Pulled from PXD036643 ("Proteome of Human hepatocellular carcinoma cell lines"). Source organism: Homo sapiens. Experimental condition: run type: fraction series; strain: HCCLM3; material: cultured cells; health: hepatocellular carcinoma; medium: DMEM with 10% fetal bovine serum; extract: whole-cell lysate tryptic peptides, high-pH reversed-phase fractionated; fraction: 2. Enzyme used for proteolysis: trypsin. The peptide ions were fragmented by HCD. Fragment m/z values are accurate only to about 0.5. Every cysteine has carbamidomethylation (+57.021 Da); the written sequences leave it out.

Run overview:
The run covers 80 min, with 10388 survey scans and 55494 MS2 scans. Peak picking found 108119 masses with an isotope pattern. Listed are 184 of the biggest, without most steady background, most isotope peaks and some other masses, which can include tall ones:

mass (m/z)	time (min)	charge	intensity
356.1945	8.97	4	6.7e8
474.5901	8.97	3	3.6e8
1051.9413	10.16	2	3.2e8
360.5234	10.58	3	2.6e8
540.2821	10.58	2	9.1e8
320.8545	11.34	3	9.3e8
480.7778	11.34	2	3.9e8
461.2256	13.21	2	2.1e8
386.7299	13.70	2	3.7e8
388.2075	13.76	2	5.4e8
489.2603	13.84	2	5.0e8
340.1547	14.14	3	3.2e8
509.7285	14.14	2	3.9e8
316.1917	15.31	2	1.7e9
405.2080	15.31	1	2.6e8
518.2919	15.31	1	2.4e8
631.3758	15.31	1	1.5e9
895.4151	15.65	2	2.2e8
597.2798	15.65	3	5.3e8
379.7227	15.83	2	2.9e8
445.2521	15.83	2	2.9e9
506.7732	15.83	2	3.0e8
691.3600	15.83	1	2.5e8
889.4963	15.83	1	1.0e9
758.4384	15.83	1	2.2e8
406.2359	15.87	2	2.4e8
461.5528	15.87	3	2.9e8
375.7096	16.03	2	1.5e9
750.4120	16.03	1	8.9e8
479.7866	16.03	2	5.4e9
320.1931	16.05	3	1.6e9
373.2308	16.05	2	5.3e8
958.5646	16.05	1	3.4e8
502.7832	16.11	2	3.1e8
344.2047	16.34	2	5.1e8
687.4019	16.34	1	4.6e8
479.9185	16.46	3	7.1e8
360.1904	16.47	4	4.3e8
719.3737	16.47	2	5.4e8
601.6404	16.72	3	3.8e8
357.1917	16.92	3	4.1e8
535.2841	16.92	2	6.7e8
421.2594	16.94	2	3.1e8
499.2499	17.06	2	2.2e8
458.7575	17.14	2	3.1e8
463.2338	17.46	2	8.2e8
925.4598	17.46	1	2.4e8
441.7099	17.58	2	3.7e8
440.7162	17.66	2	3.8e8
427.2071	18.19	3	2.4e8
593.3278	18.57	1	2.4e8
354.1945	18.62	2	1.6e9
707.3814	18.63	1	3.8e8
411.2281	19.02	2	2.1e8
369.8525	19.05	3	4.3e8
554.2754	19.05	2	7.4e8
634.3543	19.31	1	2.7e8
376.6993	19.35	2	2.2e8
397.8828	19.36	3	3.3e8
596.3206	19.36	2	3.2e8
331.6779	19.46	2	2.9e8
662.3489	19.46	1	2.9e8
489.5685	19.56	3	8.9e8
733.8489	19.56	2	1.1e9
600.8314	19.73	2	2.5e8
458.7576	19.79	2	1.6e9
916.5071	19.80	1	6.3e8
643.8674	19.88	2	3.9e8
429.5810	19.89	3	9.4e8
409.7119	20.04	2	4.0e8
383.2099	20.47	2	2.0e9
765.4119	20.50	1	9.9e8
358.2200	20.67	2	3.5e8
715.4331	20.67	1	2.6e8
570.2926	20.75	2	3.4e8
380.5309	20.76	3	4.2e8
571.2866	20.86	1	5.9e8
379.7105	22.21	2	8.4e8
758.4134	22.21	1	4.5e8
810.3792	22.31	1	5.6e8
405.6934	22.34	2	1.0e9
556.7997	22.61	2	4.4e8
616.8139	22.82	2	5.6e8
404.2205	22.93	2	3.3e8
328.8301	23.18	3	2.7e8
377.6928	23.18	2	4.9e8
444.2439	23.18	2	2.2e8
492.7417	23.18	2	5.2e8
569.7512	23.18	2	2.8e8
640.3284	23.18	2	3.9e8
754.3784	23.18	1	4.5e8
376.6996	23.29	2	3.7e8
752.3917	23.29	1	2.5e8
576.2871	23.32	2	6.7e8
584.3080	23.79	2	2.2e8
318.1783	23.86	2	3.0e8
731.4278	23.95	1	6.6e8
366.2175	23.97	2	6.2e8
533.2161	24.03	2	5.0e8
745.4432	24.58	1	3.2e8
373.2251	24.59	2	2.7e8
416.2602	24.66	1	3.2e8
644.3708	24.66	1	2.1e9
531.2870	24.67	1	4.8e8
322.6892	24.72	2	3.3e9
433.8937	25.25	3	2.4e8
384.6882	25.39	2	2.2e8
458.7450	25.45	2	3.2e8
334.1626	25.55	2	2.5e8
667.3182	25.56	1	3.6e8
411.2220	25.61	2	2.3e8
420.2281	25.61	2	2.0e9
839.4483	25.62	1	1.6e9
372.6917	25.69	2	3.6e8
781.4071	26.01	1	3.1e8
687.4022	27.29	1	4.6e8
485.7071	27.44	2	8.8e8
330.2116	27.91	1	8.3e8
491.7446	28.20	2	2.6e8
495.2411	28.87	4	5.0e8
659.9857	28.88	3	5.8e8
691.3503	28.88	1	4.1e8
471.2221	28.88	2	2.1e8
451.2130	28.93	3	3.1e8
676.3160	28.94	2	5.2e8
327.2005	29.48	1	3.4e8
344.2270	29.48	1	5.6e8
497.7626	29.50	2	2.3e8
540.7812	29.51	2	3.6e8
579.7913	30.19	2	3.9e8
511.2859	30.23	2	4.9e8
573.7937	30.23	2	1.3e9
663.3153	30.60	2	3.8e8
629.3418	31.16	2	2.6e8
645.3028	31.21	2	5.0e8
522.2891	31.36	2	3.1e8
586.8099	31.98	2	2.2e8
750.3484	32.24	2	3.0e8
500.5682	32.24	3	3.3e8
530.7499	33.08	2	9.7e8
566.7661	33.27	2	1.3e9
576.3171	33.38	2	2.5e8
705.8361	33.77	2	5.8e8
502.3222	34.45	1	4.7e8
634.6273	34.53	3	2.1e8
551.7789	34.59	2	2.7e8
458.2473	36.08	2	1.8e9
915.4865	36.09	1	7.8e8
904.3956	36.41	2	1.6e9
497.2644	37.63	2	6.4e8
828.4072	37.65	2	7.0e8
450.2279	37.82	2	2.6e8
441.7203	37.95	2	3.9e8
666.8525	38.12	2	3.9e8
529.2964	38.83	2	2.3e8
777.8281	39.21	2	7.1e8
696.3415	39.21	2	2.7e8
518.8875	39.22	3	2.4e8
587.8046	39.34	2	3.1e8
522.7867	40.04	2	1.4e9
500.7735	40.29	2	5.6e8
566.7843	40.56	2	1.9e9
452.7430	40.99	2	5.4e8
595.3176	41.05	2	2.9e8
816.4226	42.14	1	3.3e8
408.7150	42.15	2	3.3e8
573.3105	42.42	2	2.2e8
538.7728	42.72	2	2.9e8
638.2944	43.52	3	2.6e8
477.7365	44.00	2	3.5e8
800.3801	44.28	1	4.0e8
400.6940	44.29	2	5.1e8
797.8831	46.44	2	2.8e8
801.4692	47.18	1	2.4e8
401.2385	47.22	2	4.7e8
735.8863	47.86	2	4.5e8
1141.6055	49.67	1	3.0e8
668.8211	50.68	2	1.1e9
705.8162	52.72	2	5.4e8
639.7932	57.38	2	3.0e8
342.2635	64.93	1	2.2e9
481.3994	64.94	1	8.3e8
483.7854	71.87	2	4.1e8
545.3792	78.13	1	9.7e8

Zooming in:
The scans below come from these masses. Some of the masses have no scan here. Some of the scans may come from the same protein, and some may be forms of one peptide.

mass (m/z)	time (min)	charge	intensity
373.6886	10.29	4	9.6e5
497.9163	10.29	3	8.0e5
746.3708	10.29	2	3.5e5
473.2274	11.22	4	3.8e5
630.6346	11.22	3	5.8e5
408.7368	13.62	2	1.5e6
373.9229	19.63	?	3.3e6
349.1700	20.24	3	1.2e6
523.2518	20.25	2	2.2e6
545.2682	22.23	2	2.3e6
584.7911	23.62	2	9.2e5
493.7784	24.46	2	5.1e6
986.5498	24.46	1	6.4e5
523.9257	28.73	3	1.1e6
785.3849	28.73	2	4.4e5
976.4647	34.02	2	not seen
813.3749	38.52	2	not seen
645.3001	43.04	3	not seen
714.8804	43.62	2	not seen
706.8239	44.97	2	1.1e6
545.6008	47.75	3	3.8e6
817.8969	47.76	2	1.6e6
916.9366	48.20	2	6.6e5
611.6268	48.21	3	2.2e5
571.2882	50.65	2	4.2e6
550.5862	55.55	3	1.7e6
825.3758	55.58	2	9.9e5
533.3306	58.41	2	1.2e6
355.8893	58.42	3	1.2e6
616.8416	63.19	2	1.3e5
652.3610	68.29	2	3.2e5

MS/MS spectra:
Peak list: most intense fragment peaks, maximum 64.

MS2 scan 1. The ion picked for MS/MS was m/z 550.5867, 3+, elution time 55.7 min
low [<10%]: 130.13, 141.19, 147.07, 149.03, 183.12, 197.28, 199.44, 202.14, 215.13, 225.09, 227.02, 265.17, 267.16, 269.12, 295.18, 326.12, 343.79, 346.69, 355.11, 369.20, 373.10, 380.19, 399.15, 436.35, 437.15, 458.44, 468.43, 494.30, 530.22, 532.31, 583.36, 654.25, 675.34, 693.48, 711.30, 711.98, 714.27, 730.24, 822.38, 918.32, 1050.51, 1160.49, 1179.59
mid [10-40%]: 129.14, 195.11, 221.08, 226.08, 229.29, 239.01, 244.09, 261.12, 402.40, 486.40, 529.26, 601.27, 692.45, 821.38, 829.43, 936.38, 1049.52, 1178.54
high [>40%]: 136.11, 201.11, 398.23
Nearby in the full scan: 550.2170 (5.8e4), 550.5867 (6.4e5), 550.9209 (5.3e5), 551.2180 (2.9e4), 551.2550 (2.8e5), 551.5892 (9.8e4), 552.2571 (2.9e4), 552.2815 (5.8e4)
Assignment: DLDKELDEYMHGGK
Confidence: 0.99
Ion assignments: 201.11 [a2], 398.23 [y4], 136.11 [Y immonium], 261.12 [y3], 601.27 [b5], 129.14 [y1-18], 529.26 [y5], 692.45 [y6], 936.38 [y8], 244.09 [y3-17], 829.43 [b7], 821.38 [y7], 1049.52 [y9], 1178.54 [y10], 402.40 [y7-18^2+], 711.30 [y12^2+], 346.69 [y6^2+], 399.15 [y4 M+1], 583.36 [b5-18], 1050.51 [y9 M+1], 147.07 [y1], 714.27 [b6], 822.38 [y7 M+1], 265.17 [y5^2+], 530.22 [y5 M+1], 693.48 [y6 M+1], 1160.49 [y10-18], 326.12 [b3-18], 1179.59 [y10 M+1], 675.34 [y6-17], 380.19 [y4-18]

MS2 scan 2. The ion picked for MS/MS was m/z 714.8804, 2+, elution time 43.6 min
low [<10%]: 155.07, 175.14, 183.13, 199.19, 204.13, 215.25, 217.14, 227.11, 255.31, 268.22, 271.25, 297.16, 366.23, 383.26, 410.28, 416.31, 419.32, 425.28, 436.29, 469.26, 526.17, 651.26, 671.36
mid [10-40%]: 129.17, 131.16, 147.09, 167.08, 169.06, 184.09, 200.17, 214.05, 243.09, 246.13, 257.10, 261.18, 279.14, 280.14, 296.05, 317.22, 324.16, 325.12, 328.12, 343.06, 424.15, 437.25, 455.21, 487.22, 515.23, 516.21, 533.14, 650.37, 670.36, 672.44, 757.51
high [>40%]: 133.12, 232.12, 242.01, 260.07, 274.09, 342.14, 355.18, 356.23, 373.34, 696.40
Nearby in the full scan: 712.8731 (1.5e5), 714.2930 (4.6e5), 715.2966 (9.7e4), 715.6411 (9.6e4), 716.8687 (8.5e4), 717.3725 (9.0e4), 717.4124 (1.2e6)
Assignment: KADTDLLPEEIGK
Confidence: 0.90
Ion assignments: 129.17 [y1-18], 672.44 [y6], 757.51 [b7], 200.17 [b2], 147.09 [y1], 317.22 [y3], 204.13 [y2], 416.31 [b4], 183.13 [b2-17]

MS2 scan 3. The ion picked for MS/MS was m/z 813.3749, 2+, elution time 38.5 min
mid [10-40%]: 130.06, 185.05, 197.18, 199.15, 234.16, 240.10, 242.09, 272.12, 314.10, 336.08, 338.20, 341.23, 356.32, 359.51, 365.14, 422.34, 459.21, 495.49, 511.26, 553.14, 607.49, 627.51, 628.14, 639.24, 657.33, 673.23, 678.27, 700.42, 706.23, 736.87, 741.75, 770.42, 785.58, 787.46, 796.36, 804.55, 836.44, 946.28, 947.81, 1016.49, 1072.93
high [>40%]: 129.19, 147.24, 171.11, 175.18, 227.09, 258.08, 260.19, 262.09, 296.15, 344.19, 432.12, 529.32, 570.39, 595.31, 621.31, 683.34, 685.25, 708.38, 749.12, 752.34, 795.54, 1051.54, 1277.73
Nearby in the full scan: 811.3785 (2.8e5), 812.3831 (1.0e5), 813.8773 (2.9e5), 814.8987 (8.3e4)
Assignment: TCSPESQQIYGDIK
Confidence: 0.99
Ion assignments: 595.31 [y5], 1051.54 [y9], 262.09 [b2], 1277.73 [y11], 147.24 [y1], 708.38 [y6], 432.12 [y4], 260.19 [y2], 836.44 [y7], 242.09 [y2-18], 234.16 [a2], 804.55 [p-18^2+], 639.24 [y11^2+]

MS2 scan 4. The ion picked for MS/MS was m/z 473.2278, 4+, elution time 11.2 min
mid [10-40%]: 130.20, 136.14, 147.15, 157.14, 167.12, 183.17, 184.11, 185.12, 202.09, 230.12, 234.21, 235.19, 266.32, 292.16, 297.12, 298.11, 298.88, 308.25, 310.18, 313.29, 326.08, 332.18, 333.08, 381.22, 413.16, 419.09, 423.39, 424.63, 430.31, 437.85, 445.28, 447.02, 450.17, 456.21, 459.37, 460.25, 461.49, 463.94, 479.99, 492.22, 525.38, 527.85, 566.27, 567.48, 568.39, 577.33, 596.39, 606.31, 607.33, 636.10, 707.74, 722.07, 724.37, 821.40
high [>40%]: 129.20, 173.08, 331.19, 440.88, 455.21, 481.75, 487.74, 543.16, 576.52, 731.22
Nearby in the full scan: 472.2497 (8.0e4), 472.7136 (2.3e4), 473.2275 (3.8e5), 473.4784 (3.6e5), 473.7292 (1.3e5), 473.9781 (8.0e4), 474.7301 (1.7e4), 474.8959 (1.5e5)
Assignment: NDTVGDHPAQMQHKPSK
Confidence: 0.99
Ion assignments: 576.52 [y10^2+], 331.19 [y3 or b3], 129.20 [y1-18], 487.74 [y13^3+], 731.22 [y13^2+], 430.31 [b4], 147.15 [y1], 202.09 [a2], 527.85 [y9^2+], 596.39 [y5], 230.12 [b2], 313.29 [y3-18 or b3-18], 413.16 [b4-17], 459.37 [y4], 492.22 [y8^2+], 724.37 [y6], 234.21 [y2], 298.88 [y5^2+]

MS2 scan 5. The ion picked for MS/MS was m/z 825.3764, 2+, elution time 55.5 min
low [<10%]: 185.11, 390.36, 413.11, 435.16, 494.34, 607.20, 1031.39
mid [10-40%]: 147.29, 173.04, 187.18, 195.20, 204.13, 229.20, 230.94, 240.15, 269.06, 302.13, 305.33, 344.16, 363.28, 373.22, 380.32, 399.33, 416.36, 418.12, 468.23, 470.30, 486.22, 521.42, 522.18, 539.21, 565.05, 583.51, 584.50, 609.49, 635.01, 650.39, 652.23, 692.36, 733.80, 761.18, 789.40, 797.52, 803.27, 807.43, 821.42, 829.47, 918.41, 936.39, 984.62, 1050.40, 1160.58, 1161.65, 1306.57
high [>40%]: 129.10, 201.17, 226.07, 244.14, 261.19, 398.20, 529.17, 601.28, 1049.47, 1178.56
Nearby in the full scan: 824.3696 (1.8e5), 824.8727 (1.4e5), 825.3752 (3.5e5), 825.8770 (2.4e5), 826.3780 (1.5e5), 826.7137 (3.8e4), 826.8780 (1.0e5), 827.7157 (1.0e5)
The same neutral mass as scan 1, in a different charge state and at about the same time. Shared peaks include scan 1's y3, y4, y5, y6, y7, y8, y9 and y10.
Assignment: DLDKELDEYMHGGK
Confidence: 0.99
Ion assignments: 201.17 [a2], 129.10 [y1-18], 398.20 [y4], 261.19 [y3], 1178.56 [y10], 244.14 [y3-17], 601.28 [b5], 1049.47 [y9], 529.17 [y5], 692.36 [y6], 229.20 [b2], 936.39 [y8], 918.41 [y8-18], 821.42 [y7], 204.13 [y2], 1306.57 [y11], 829.47 [b7], 1050.40 [y9 M+1], 344.16 [b3], 399.33 [y4 M+1], 187.18 [y2-17]

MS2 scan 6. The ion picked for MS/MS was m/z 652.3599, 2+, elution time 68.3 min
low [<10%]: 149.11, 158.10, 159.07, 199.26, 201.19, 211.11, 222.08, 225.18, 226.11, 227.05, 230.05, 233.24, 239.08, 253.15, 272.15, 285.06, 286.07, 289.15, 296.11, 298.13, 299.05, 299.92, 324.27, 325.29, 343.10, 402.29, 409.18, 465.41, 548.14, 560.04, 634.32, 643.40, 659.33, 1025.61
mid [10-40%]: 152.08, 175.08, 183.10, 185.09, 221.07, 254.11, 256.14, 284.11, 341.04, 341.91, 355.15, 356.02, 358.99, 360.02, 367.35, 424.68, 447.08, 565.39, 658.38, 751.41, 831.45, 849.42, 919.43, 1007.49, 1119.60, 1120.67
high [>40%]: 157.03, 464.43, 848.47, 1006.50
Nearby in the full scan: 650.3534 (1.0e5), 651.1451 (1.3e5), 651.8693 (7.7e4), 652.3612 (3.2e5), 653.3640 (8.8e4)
Assignment: ALLSAPWYLNR
Confidence: 0.99
Ion assignments: 848.47 [y6], 1006.50 [y8], 157.03 [a2 or y1-18], 185.09 [b2], 1119.60 [y9], 849.42 [y6 M+1], 919.43 [y7], 175.08 [y1], 424.68 [y6^2+], 751.41 [y5], 1007.49 [y8 M+1], 565.39 [y4], 831.45 [y6-17], 1120.67 [y9 M+1], 298.13 [b3], 272.15 [y2-17], 289.15 [y2], 402.29 [y3], 643.40 [p-18^2+]

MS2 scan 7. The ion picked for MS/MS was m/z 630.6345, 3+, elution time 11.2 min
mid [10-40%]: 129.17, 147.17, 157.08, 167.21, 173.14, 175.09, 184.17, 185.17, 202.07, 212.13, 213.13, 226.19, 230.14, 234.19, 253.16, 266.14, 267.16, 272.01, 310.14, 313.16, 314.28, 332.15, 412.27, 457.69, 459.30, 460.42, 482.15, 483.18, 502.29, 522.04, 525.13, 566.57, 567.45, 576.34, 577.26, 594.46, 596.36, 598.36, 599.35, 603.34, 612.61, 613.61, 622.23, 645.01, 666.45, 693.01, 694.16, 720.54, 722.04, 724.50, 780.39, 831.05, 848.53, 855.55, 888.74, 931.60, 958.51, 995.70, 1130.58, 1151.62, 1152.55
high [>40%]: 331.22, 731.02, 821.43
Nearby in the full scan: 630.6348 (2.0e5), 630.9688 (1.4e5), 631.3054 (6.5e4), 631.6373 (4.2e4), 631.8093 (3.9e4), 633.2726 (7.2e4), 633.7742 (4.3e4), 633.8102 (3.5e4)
Same neutral mass as scan 4, at another charge and at about the same time. Recurring here: scan 4's b2, y1, y2, y4, y5, y6, y10^2+ and y13^2+.
Assignment: NDTVGDHPAQMQHKPSK
Confidence: 0.99
Ion assignments: 331.22 [y3], 731.02 [y13^2+], 576.34 [y10^2+], 1151.62 [y10], 230.14 [b2], 645.01 [y11^2+], 831.05 [y15^2+], 313.16 [b3-18], 722.04 [y13-18^2+], 129.17 [y1-18], 596.36 [y5], 459.30 [y4], 780.39 [b14^2+ or y14^2+], 888.74 [y16^2+], 147.17 [y1], 202.07 [a2], 1152.55 [y10 M+1], 724.50 [y6], 234.19 [y2], 855.55 [y7], 412.27 [b4-18], 212.13 [b2-18]

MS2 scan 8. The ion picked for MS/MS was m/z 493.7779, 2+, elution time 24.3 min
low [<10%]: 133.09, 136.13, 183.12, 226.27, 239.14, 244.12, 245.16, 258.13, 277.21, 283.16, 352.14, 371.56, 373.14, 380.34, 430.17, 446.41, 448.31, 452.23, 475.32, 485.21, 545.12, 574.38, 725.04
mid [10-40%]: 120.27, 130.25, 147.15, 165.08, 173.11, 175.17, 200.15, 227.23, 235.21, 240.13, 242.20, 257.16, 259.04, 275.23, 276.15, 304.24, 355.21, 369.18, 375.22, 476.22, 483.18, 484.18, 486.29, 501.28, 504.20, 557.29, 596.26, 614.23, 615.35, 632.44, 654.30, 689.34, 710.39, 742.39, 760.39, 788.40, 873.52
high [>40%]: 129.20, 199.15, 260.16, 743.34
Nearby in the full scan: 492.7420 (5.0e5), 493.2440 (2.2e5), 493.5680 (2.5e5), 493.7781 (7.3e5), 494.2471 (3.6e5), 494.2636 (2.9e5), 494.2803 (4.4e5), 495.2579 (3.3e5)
Assignment: LIQQEDIK
Confidence: 0.99
Ion assignments: 199.15 [a2], 260.16 [y2], 743.34 [y6-17], 129.20 [y1-18], 760.39 [y6], 147.15 [y1], 742.39 [y6-18], 632.44 [y5], 375.22 [y3], 873.52 [y7], 486.29 [y4-18], 710.39 [b6-17], 504.20 [y4], 242.20 [y2-18], 355.21 [b3], 227.23 [b2]

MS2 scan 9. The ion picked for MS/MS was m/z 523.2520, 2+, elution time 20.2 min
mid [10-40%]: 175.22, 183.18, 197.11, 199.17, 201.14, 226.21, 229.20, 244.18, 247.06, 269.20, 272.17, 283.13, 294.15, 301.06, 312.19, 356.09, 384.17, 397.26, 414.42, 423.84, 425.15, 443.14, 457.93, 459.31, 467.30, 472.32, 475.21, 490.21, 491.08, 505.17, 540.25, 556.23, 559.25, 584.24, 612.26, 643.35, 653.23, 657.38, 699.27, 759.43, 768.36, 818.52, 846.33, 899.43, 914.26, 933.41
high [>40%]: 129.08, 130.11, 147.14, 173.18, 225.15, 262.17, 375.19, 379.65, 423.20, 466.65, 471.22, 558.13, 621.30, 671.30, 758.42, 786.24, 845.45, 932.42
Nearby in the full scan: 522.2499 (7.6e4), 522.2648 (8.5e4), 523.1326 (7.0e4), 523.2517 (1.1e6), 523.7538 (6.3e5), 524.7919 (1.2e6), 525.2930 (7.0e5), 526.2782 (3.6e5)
Assignment: ISSHMDIDK
Confidence: 0.99
Ion assignments: 379.65 [y6^2+], 621.30 [y5], 932.42 [y8], 147.14 [y1], 466.65 [y8^2+], 129.08 [y1-18], 262.17 [y2], 671.30 [b6], 758.42 [y6], 845.45 [y7], 173.18 [a2], 423.20 [y7^2+], 375.19 [y3], 490.21 [y4], 201.14 [b2], 244.18 [y2-18], 556.23 [b5], 397.26 [a4], 425.15 [b4], 933.41 [y8 M+1], 183.18 [b2-18], 846.33 [y7 M+1], 653.23 [b6-18], 491.08 [y4 M+1], 899.43 [b8], 759.43 [y6 M+1]

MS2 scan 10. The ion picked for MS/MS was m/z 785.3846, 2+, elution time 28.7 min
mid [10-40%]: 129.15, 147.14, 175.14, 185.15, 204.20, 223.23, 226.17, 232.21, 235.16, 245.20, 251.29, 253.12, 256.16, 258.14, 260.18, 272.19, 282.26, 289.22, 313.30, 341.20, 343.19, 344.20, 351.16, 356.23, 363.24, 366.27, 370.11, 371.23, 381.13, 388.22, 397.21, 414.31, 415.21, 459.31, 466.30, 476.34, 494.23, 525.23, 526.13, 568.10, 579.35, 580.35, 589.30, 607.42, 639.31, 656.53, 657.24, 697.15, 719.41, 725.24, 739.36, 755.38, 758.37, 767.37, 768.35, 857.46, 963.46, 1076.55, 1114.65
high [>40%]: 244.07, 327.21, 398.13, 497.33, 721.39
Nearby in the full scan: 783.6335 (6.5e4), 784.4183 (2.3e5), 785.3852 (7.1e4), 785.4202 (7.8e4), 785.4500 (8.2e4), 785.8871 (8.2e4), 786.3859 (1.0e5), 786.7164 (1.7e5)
Assignment: KDHLIGPNDNDFGK
Confidence: 0.99
Ion assignments: 721.39 [y13^2+], 244.07 [b2], 147.14 [y1], 129.15 [y1-18], 963.46 [y9], 351.16 [y3], 226.17 [b2-18], 204.20 [y2], 466.30 [y4], 857.46 [b8-18], 579.35 [a5], 494.23 [b4], 381.13 [b3], 607.42 [b5], 476.34 [b4-18], 1076.55 [y10], 363.24 [b3-18], 580.35 [y5], 589.30 [b5-18]

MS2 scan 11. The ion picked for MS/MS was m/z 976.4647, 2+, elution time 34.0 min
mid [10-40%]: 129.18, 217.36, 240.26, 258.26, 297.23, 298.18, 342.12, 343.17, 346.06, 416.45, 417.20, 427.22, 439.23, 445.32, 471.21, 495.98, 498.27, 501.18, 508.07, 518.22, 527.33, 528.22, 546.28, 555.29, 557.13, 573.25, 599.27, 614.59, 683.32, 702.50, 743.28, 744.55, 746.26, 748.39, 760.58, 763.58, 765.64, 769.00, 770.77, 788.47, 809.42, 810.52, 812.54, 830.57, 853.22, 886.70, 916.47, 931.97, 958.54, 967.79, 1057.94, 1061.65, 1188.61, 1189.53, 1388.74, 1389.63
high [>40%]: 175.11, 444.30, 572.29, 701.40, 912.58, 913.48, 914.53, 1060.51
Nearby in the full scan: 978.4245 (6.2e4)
Assignment: QADFTAEKFPDEKPGDR as its M+1 isotope
Confidence: 0.99
Ion assignments: 913.48 [y8], 701.40 [y6], 444.30 [y4], 914.53 [y8 M+1], 572.29 [y5], 175.11 [y1], 1060.51 [y9], 702.50 [y6 M+1], 746.26 [b7-17], 1061.65 [y9 M+1], 546.28 [b5-17], 1188.61 [y10], 445.32 [y4 M+1], 683.32 [y6-18], 1388.74 [y12], 298.18 [b3-17], 1189.53 [y10 M+1], 555.29 [y5-17], 427.22 [y4-17], 1389.63 [y12 M+1]

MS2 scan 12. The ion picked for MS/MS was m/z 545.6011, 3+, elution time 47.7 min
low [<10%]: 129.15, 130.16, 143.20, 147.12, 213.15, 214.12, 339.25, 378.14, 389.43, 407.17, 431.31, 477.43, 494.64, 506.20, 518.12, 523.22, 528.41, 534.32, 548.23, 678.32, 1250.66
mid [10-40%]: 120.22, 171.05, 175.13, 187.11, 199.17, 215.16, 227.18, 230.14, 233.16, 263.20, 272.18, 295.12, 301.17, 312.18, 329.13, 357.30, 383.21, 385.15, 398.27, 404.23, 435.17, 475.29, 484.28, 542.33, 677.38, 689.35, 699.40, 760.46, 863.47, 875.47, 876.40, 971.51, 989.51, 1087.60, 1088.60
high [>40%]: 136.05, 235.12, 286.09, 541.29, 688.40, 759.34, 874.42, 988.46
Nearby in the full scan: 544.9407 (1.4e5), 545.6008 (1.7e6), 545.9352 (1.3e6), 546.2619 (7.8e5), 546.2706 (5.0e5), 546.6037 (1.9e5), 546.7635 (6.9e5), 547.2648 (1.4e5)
Assignment: LGDVYVNDAFGTAHR
Confidence: 0.99
Ion assignments: 541.29 [y5], 988.46 [y9], 688.40 [y6], 286.09 [b3], 136.05 [Y immonium], 874.42 [y8], 759.34 [y7], 175.13 [y1], 1087.60 [y10], 171.05 [b2], 989.51 [y9 M+1], 383.21 [y3], 875.47 [y8 M+1], 312.18 [y2], 484.28 [y4], 760.46 [y7 M+1], 120.22 [F immonium], 542.33 [y5 M+1], 689.35 [y6 M+1], 385.15 [b4], 1088.60 [y10 M+1], 295.12 [y2-17], 548.23 [b5], 523.22 [y5-18], 143.20 [a2], 1250.66 [y11], 494.64 [y9^2+]

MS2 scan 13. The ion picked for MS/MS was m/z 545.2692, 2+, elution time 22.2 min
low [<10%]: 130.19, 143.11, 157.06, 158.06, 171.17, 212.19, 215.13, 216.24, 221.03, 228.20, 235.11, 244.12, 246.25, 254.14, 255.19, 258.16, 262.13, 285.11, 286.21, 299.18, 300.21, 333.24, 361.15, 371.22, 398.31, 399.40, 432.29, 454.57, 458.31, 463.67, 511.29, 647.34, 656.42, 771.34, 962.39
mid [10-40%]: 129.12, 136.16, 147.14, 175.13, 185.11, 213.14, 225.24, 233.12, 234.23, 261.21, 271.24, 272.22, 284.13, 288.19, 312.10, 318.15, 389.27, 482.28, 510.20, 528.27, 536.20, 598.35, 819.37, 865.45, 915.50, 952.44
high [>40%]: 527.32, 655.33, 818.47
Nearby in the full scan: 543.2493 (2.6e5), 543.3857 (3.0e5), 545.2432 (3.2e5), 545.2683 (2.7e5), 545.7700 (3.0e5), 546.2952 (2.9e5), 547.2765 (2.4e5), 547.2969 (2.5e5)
Assignment: SSPYGAPGTPR
Confidence: 0.99
Ion assignments: 527.32 [y5], 655.33 [y7], 818.47 [y8], 528.27 [y5 M+1], 175.13 [y1 or b2], 272.22 [y2 or b3], 147.14 [a2], 598.35 [y6], 136.16 [Y immonium], 915.50 [y9 or b10], 819.37 [y8 M+1], 536.20 [p-18^2+], 458.31 [y9^2+], 656.42 [y7 M+1], 244.12 [a3], 158.06 [y1-17 or b2-17], 254.14 [b3-18], 157.06 [b2-18]

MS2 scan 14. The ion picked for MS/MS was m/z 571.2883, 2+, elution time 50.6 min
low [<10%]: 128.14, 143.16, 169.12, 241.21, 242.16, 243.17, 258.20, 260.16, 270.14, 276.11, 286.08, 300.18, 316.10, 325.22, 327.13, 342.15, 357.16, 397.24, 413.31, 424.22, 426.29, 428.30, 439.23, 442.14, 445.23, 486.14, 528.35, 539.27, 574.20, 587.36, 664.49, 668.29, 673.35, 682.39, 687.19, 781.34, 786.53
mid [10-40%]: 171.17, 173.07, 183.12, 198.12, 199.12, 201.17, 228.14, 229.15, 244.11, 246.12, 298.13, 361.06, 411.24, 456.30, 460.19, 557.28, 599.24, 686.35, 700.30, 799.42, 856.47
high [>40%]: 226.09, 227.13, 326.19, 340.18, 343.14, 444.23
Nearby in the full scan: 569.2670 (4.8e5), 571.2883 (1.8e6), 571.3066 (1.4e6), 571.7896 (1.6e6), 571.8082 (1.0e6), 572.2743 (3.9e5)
Assignment: VTSGDPELPQV
Confidence: 0.99
Ion assignments: 343.14 [y3], 326.19 [y3-17], 686.35 [b7], 173.07 [a2], 799.42 [b8], 201.17 [b2], 246.12 [y2], 557.28 [b6], 460.19 [b5], 456.30 [y4], 183.12 [b2-18], 668.29 [b7-18], 325.22 [y3-18], 682.39 [y6], 260.16 [a3], 781.34 [b8-18], 439.23 [y4-17], 270.14 [b3-18], 442.14 [b5-18], 539.27 [b6-18], 687.19 [b7 M+1]

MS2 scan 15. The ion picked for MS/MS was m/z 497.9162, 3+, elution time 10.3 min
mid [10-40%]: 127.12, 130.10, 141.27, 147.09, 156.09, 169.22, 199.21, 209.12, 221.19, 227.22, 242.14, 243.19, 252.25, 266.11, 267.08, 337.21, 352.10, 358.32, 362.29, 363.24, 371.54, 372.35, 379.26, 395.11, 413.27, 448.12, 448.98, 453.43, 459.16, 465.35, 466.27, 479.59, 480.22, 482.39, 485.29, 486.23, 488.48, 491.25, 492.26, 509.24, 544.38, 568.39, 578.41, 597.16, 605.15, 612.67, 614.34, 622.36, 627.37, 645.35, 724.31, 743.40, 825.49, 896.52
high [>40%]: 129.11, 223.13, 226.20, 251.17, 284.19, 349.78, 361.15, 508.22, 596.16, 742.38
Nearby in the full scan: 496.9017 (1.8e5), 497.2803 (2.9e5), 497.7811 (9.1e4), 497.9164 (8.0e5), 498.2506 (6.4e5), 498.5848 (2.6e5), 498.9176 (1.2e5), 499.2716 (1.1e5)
Assignment: HLQENKPTMEHK
Confidence: 0.99
Ion assignments: 129.11 [y1-18], 251.17 [b2], 742.38 [y6], 223.13 [a2], 284.19 [y2], 508.22 [b4], 645.35 [y5], 743.40 [y6 M+1], 266.11 [y2-18], 413.27 [y3], 622.36 [b5], 379.26 [b3], 147.09 [y1], 509.24 [b4 M+1], 544.38 [y4], 491.25 [b4-17]

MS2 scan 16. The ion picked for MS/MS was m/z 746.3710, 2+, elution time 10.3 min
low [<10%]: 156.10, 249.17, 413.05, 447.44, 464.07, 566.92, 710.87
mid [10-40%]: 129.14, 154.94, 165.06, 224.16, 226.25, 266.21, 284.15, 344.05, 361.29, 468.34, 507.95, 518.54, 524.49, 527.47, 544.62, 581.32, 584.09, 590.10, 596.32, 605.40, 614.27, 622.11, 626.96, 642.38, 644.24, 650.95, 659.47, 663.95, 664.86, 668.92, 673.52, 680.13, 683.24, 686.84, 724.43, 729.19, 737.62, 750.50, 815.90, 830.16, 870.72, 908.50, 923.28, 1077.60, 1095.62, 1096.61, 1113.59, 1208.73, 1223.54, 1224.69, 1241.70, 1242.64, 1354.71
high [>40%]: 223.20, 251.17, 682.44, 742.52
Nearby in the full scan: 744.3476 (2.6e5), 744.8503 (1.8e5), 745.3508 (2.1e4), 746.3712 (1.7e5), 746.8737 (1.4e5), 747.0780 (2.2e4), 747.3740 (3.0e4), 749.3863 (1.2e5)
The same neutral mass as scan 15, in a different charge state and at about the same time. Recurring here: scan 15's b2, y2, y3 and y6.
Assignment: HLQENKPTMEHK
Confidence: 0.99
Ion assignments: 223.20 [a2], 251.17 [b2], 742.52 [y6], 361.29 [b3-18], 266.21 [y2-18], 284.15 [y2], 1224.69 [y10-17], 1208.73 [b10], 1095.62 [y9-18], 1113.59 [y9], 129.14 [y1-18], 605.40 [b5-17], 1241.70 [y10], 1242.64 [y10 M+1], 750.50 [b6], 1223.54 [y10-18], 870.72 [y7], 1354.71 [y11], 724.43 [y6-18], 737.62 [p-18^2+], 413.05 [y3]

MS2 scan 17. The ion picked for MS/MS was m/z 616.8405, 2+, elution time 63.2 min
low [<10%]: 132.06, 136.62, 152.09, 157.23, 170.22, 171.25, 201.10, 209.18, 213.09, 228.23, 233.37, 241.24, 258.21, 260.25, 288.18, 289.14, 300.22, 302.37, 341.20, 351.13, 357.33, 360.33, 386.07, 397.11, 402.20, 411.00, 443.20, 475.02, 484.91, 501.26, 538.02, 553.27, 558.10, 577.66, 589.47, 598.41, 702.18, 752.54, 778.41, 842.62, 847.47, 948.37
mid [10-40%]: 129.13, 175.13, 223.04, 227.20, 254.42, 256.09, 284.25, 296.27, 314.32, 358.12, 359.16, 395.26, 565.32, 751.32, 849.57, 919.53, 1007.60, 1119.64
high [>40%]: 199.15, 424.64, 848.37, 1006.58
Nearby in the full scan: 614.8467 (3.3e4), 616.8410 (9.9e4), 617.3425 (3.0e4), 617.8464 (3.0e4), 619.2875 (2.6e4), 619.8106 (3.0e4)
Compared with scan 6, the neutral mass is about 71.04 Da lighter. Recurring here: that scan's y3, y4, y5, y6, y6^2+, y7, y8 and y9. Shifted by that mass: that scan's b3 to 227.20 (b2 here).
Assignment: LLSAPWYLNR
Confidence: 0.99
Ion assignments: 848.37 [y6], 1006.58 [y8], 199.15 [a2], 424.64 [y6^2+], 227.20 [b2], 1007.60 [y8 M+1], 565.32 [y4], 751.32 [y5], 296.27 [b3-18], 175.13 [y1], 1119.64 [y9], 849.57 [y6 M+1], 919.53 [y7], 314.32 [b3], 357.33 [a4], 289.14 [y2], 209.18 [b2-18], 402.20 [y3], 157.23 [y1-18]

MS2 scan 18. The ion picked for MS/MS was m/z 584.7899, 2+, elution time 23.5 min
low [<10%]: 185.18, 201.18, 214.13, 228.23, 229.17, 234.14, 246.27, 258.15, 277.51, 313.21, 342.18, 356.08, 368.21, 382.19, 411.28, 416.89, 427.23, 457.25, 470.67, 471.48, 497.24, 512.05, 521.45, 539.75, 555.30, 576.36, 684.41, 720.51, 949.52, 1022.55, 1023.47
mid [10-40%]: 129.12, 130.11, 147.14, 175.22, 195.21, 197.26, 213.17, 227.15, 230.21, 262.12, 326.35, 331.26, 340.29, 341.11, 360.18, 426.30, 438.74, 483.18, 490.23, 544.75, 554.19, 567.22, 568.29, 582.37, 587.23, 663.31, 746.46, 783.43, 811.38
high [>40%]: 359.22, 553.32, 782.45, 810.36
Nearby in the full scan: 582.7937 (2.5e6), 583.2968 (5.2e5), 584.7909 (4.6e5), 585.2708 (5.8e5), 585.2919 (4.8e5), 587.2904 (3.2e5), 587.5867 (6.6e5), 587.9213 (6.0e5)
Assignment: GRPDGVPMPDK
Confidence: 0.99
Ion assignments: 359.22 [y3], 782.45 [a8], 810.36 [b8], 147.14 [y1], 582.37 [b6], 129.12 [y1-18], 426.30 [b4], 340.29 [b7^2+], 811.38 [b8 M+1], 262.12 [y2], 197.26 [b2-17], 587.23 [y5], 490.23 [y4], 360.18 [y3 M+1], 483.18 [b5], 1022.55 [b10], 214.13 [b2], 427.23 [b4 M+1]

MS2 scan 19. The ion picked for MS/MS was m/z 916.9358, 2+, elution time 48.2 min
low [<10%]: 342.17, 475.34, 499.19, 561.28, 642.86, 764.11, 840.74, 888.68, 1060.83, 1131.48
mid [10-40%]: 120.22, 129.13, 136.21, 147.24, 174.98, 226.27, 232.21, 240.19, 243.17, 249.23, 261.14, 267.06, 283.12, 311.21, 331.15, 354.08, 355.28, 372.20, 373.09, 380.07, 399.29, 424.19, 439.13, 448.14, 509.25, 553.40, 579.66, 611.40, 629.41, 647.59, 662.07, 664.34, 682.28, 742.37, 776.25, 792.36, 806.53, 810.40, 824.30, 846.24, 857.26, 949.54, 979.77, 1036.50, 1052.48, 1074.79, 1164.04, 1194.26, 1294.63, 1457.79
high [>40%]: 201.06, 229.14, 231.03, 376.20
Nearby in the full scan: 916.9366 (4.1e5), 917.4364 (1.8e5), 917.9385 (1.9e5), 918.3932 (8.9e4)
Assignment: DIFYIENQKEYENK
Confidence: 0.99
Ion assignments: 229.14 [b2], 201.06 [a2], 376.20 [b3], 136.21 [Y immonium], 261.14 [y2], 553.40 [y4], 120.22 [F immonium], 1052.48 [y8], 1457.79 [y11], 129.13 [y1-18], 243.17 [y2-18], 792.36 [y6-18], 810.40 [y6], 372.20 [y3-18], 682.28 [y5], 147.24 [y1], 664.34 [y5-18], 1294.63 [y10]

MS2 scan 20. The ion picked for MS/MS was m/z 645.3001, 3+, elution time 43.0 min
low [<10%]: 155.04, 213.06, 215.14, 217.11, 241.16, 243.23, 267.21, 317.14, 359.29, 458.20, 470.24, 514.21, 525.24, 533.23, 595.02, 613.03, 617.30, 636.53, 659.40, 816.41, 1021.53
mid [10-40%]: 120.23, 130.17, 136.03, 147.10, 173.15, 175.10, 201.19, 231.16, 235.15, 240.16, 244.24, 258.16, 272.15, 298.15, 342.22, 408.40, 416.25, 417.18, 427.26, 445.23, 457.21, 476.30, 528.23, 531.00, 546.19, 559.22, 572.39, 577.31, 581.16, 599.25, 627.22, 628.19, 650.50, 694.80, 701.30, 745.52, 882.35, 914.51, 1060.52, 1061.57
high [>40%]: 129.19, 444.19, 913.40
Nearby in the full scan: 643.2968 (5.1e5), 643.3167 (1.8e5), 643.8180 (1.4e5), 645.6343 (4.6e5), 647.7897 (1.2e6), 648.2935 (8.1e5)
Assignment: (pyro)-QADFTAEKFPDEKPGDR
Confidence: 0.99
Ion assignments: 444.19 [y4], 913.40 [y8], 417.18 [a4], 175.10 [y1], 1060.52 [y9], 546.19 [b5], 528.23 [b5-18], 572.39 [y5], 531.00 [y9^2+], 745.52 [y13^2+], 914.51 [y8 M+1], 701.30 [y6], 599.25 [b6-18], 272.15 [y2-18], 457.21 [y8^2+], 694.80 [y12^2+], 298.15 [b3], 1061.57 [y9 M+1], 155.04 [a2], 617.30 [b6 or b11^2+], 659.40 [y11^2+], 816.41 [y7], 1021.53 [b9], 595.02 [y10^2+]

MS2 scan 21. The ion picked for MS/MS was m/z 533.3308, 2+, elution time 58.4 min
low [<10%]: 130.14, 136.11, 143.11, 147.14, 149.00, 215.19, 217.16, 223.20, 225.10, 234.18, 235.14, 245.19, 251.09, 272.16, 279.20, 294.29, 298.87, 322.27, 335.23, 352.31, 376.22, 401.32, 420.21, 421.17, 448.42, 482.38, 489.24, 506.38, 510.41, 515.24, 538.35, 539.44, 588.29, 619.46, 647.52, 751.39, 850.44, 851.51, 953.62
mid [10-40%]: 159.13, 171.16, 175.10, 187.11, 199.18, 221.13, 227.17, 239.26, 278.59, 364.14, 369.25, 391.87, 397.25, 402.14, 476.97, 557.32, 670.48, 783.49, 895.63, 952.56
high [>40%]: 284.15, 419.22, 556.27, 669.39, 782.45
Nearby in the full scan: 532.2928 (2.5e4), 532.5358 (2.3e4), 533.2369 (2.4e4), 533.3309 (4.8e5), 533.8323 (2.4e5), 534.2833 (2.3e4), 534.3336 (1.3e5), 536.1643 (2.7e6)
Assignment: LGLLLHPFR
Confidence: 0.99
Ion assignments: 556.27 [y4], 419.22 [y3], 669.39 [y5], 284.15 [b3], 782.45 [y6], 952.56 [y8], 278.59 [y4^2+], 175.10 [y1], 476.97 [y8^2+], 397.25 [b4], 369.25 [a4], 402.14 [y3-17], 171.16 [b2], 895.63 [y7], 557.32 [y4 M+1], 391.87 [y6^2+], 670.48 [y5 M+1], 783.49 [y6 M+1], 143.11 [a2], 335.23 [y5^2+], 420.21 [y3 M+1], 322.27 [y2], 647.52 [b6], 448.42 [y7^2+], 619.46 [a6], 953.62 [y8 M+1], 482.38 [a5], 510.41 [b5]

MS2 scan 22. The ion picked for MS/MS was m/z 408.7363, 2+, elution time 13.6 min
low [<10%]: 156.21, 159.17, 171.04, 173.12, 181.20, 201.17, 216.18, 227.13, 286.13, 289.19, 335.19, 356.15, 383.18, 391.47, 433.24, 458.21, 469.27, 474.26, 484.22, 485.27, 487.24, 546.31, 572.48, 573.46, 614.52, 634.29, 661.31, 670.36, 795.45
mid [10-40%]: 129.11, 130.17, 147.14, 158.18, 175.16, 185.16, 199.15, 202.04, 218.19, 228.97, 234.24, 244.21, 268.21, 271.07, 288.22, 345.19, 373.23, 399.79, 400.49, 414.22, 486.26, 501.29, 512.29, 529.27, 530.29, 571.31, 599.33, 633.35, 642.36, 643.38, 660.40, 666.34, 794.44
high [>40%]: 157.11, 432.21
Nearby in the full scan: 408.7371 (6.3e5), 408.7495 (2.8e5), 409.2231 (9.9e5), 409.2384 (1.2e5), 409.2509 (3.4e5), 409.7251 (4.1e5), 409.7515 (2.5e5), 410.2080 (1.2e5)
Assignment: RSVGELR
Confidence: 0.99
Ion assignments: 157.11 [y1-18], 288.22 [y2], 529.27 [b5], 175.16 [y1], 129.11 [a1], 501.29 [a5], 660.40 [y6], 399.79 [p-18^2+], 642.36 [b6], 512.29 [b5-17], 244.21 [b2], 530.29 [b5 M+1], 661.31 [y6 M+1], 227.13 [b2-17], 216.18 [a2], 573.46 [y5], 383.18 [b4-17], 474.26 [y4]

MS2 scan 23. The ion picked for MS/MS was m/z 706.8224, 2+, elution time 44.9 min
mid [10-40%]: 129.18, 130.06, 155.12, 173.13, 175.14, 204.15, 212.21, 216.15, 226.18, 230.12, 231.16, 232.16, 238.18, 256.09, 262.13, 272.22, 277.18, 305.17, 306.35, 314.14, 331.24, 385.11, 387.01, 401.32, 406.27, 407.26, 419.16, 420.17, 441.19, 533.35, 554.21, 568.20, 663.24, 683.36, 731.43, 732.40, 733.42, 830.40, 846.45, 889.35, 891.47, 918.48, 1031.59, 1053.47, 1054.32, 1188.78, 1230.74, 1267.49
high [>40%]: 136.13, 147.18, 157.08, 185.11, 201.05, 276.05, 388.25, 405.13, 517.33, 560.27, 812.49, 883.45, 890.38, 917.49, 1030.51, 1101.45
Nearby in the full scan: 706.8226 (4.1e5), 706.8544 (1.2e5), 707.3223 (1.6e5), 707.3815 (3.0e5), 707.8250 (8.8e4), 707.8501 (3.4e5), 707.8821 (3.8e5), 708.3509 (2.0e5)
Assignment: CDEYIEALNTGK
Confidence: 0.99
Ion assignments: 276.05 [b2], 405.13 [b3], 136.13 [Y immonium], 147.18 [y1], 732.40 [y7], 305.17 [y3], 129.18 [y1-18], 419.16 [y4], 733.42 [y7 M+1], 663.24 [b5-18], 204.15 [y2], 401.32 [y4-18], 568.20 [b4]

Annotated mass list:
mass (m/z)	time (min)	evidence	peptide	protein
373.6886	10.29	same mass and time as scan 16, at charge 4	HLQENKPTMEHK	KIF18A
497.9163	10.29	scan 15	HLQENKPTMEHK	KIF18A
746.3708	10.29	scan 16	HLQENKPTMEHK	KIF18A
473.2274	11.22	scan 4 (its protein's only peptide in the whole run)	NDTVGDHPAQMQHKPSK	CNST (rests on one peptide)
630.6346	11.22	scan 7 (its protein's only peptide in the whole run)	NDTVGDHPAQMQHKPSK	CNST (rests on one peptide)
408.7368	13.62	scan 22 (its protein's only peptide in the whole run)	RSVGELR	ITPKA (rests on one peptide)
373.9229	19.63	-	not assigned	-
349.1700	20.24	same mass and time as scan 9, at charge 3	ISSHMDIDK	ALDH1A1
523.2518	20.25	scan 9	ISSHMDIDK	ALDH1A1
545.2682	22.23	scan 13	SSPYGAPGTPR	RIF1
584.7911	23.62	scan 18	GRPDGVPMPDK	PGK1 (or a close relative)
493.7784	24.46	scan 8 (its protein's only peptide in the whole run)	LIQQEDIK	L2HGDH (rests on one peptide)
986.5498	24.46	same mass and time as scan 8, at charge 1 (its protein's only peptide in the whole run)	LIQQEDIK	L2HGDH (rests on one peptide)
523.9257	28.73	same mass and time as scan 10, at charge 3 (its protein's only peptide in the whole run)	KDHLIGPNDNDFGK	ZC3H7A (rests on one peptide)
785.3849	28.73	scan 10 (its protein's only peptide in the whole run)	KDHLIGPNDNDFGK	ZC3H7A (rests on one peptide)
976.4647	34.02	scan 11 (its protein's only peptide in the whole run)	QADFTAEKFPDEKPGDR as its M+1 isotope	HABP4 (rests on one peptide)
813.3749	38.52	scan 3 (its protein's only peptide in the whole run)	TCSPESQQIYGDIK	FLYWCH1 (rests on one peptide)
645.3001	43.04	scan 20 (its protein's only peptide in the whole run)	(pyro)-QADFTAEKFPDEKPGDR	HABP4 (rests on one peptide)
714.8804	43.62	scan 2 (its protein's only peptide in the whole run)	KADTDLLPEEIGK	SNX7 (rests on one peptide)
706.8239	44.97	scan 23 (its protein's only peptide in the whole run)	CDEYIEALNTGK	POLR3A (rests on one peptide)
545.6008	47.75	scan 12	LGDVYVNDAFGTAHR	PGK1 (or a close relative)
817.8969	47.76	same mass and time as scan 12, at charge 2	LGDVYVNDAFGTAHR	PGK1 (or a close relative)
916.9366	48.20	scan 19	DIFYIENQKEYENK	PHAX
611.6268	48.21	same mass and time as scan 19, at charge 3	DIFYIENQKEYENK	PHAX
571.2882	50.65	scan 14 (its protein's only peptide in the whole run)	VTSGDPELPQV	EREG (rests on one peptide)
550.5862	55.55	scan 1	DLDKELDEYMHGGK	PHAX
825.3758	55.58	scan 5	DLDKELDEYMHGGK	PHAX
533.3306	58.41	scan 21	LGLLLHPFR	SEC24B
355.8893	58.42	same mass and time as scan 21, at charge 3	LGLLLHPFR	SEC24B
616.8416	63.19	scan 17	LLSAPWYLNR	HEXA
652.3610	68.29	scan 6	ALLSAPWYLNR	HEXA

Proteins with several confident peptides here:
- Scans 1, 5 and 19: 2 peptides of Phosphorylated adapter RNA export protein (PHAX, Q9H814). These scans cover residues 170-183 and 306-319 of its 394 residues.
- Scans 6 and 17: 2 peptides of Beta-hexosaminidase subunit alpha (HEXA, P06865). These scans cover residues 414-424 of its 529 residues.
- Scans 12 and 18: 2 peptides of Phosphoglycerate kinase 1 (PGK1, P00558). These scans cover residues 65-75 and 157-171 of its 417 residues. Each could also come from a close relative.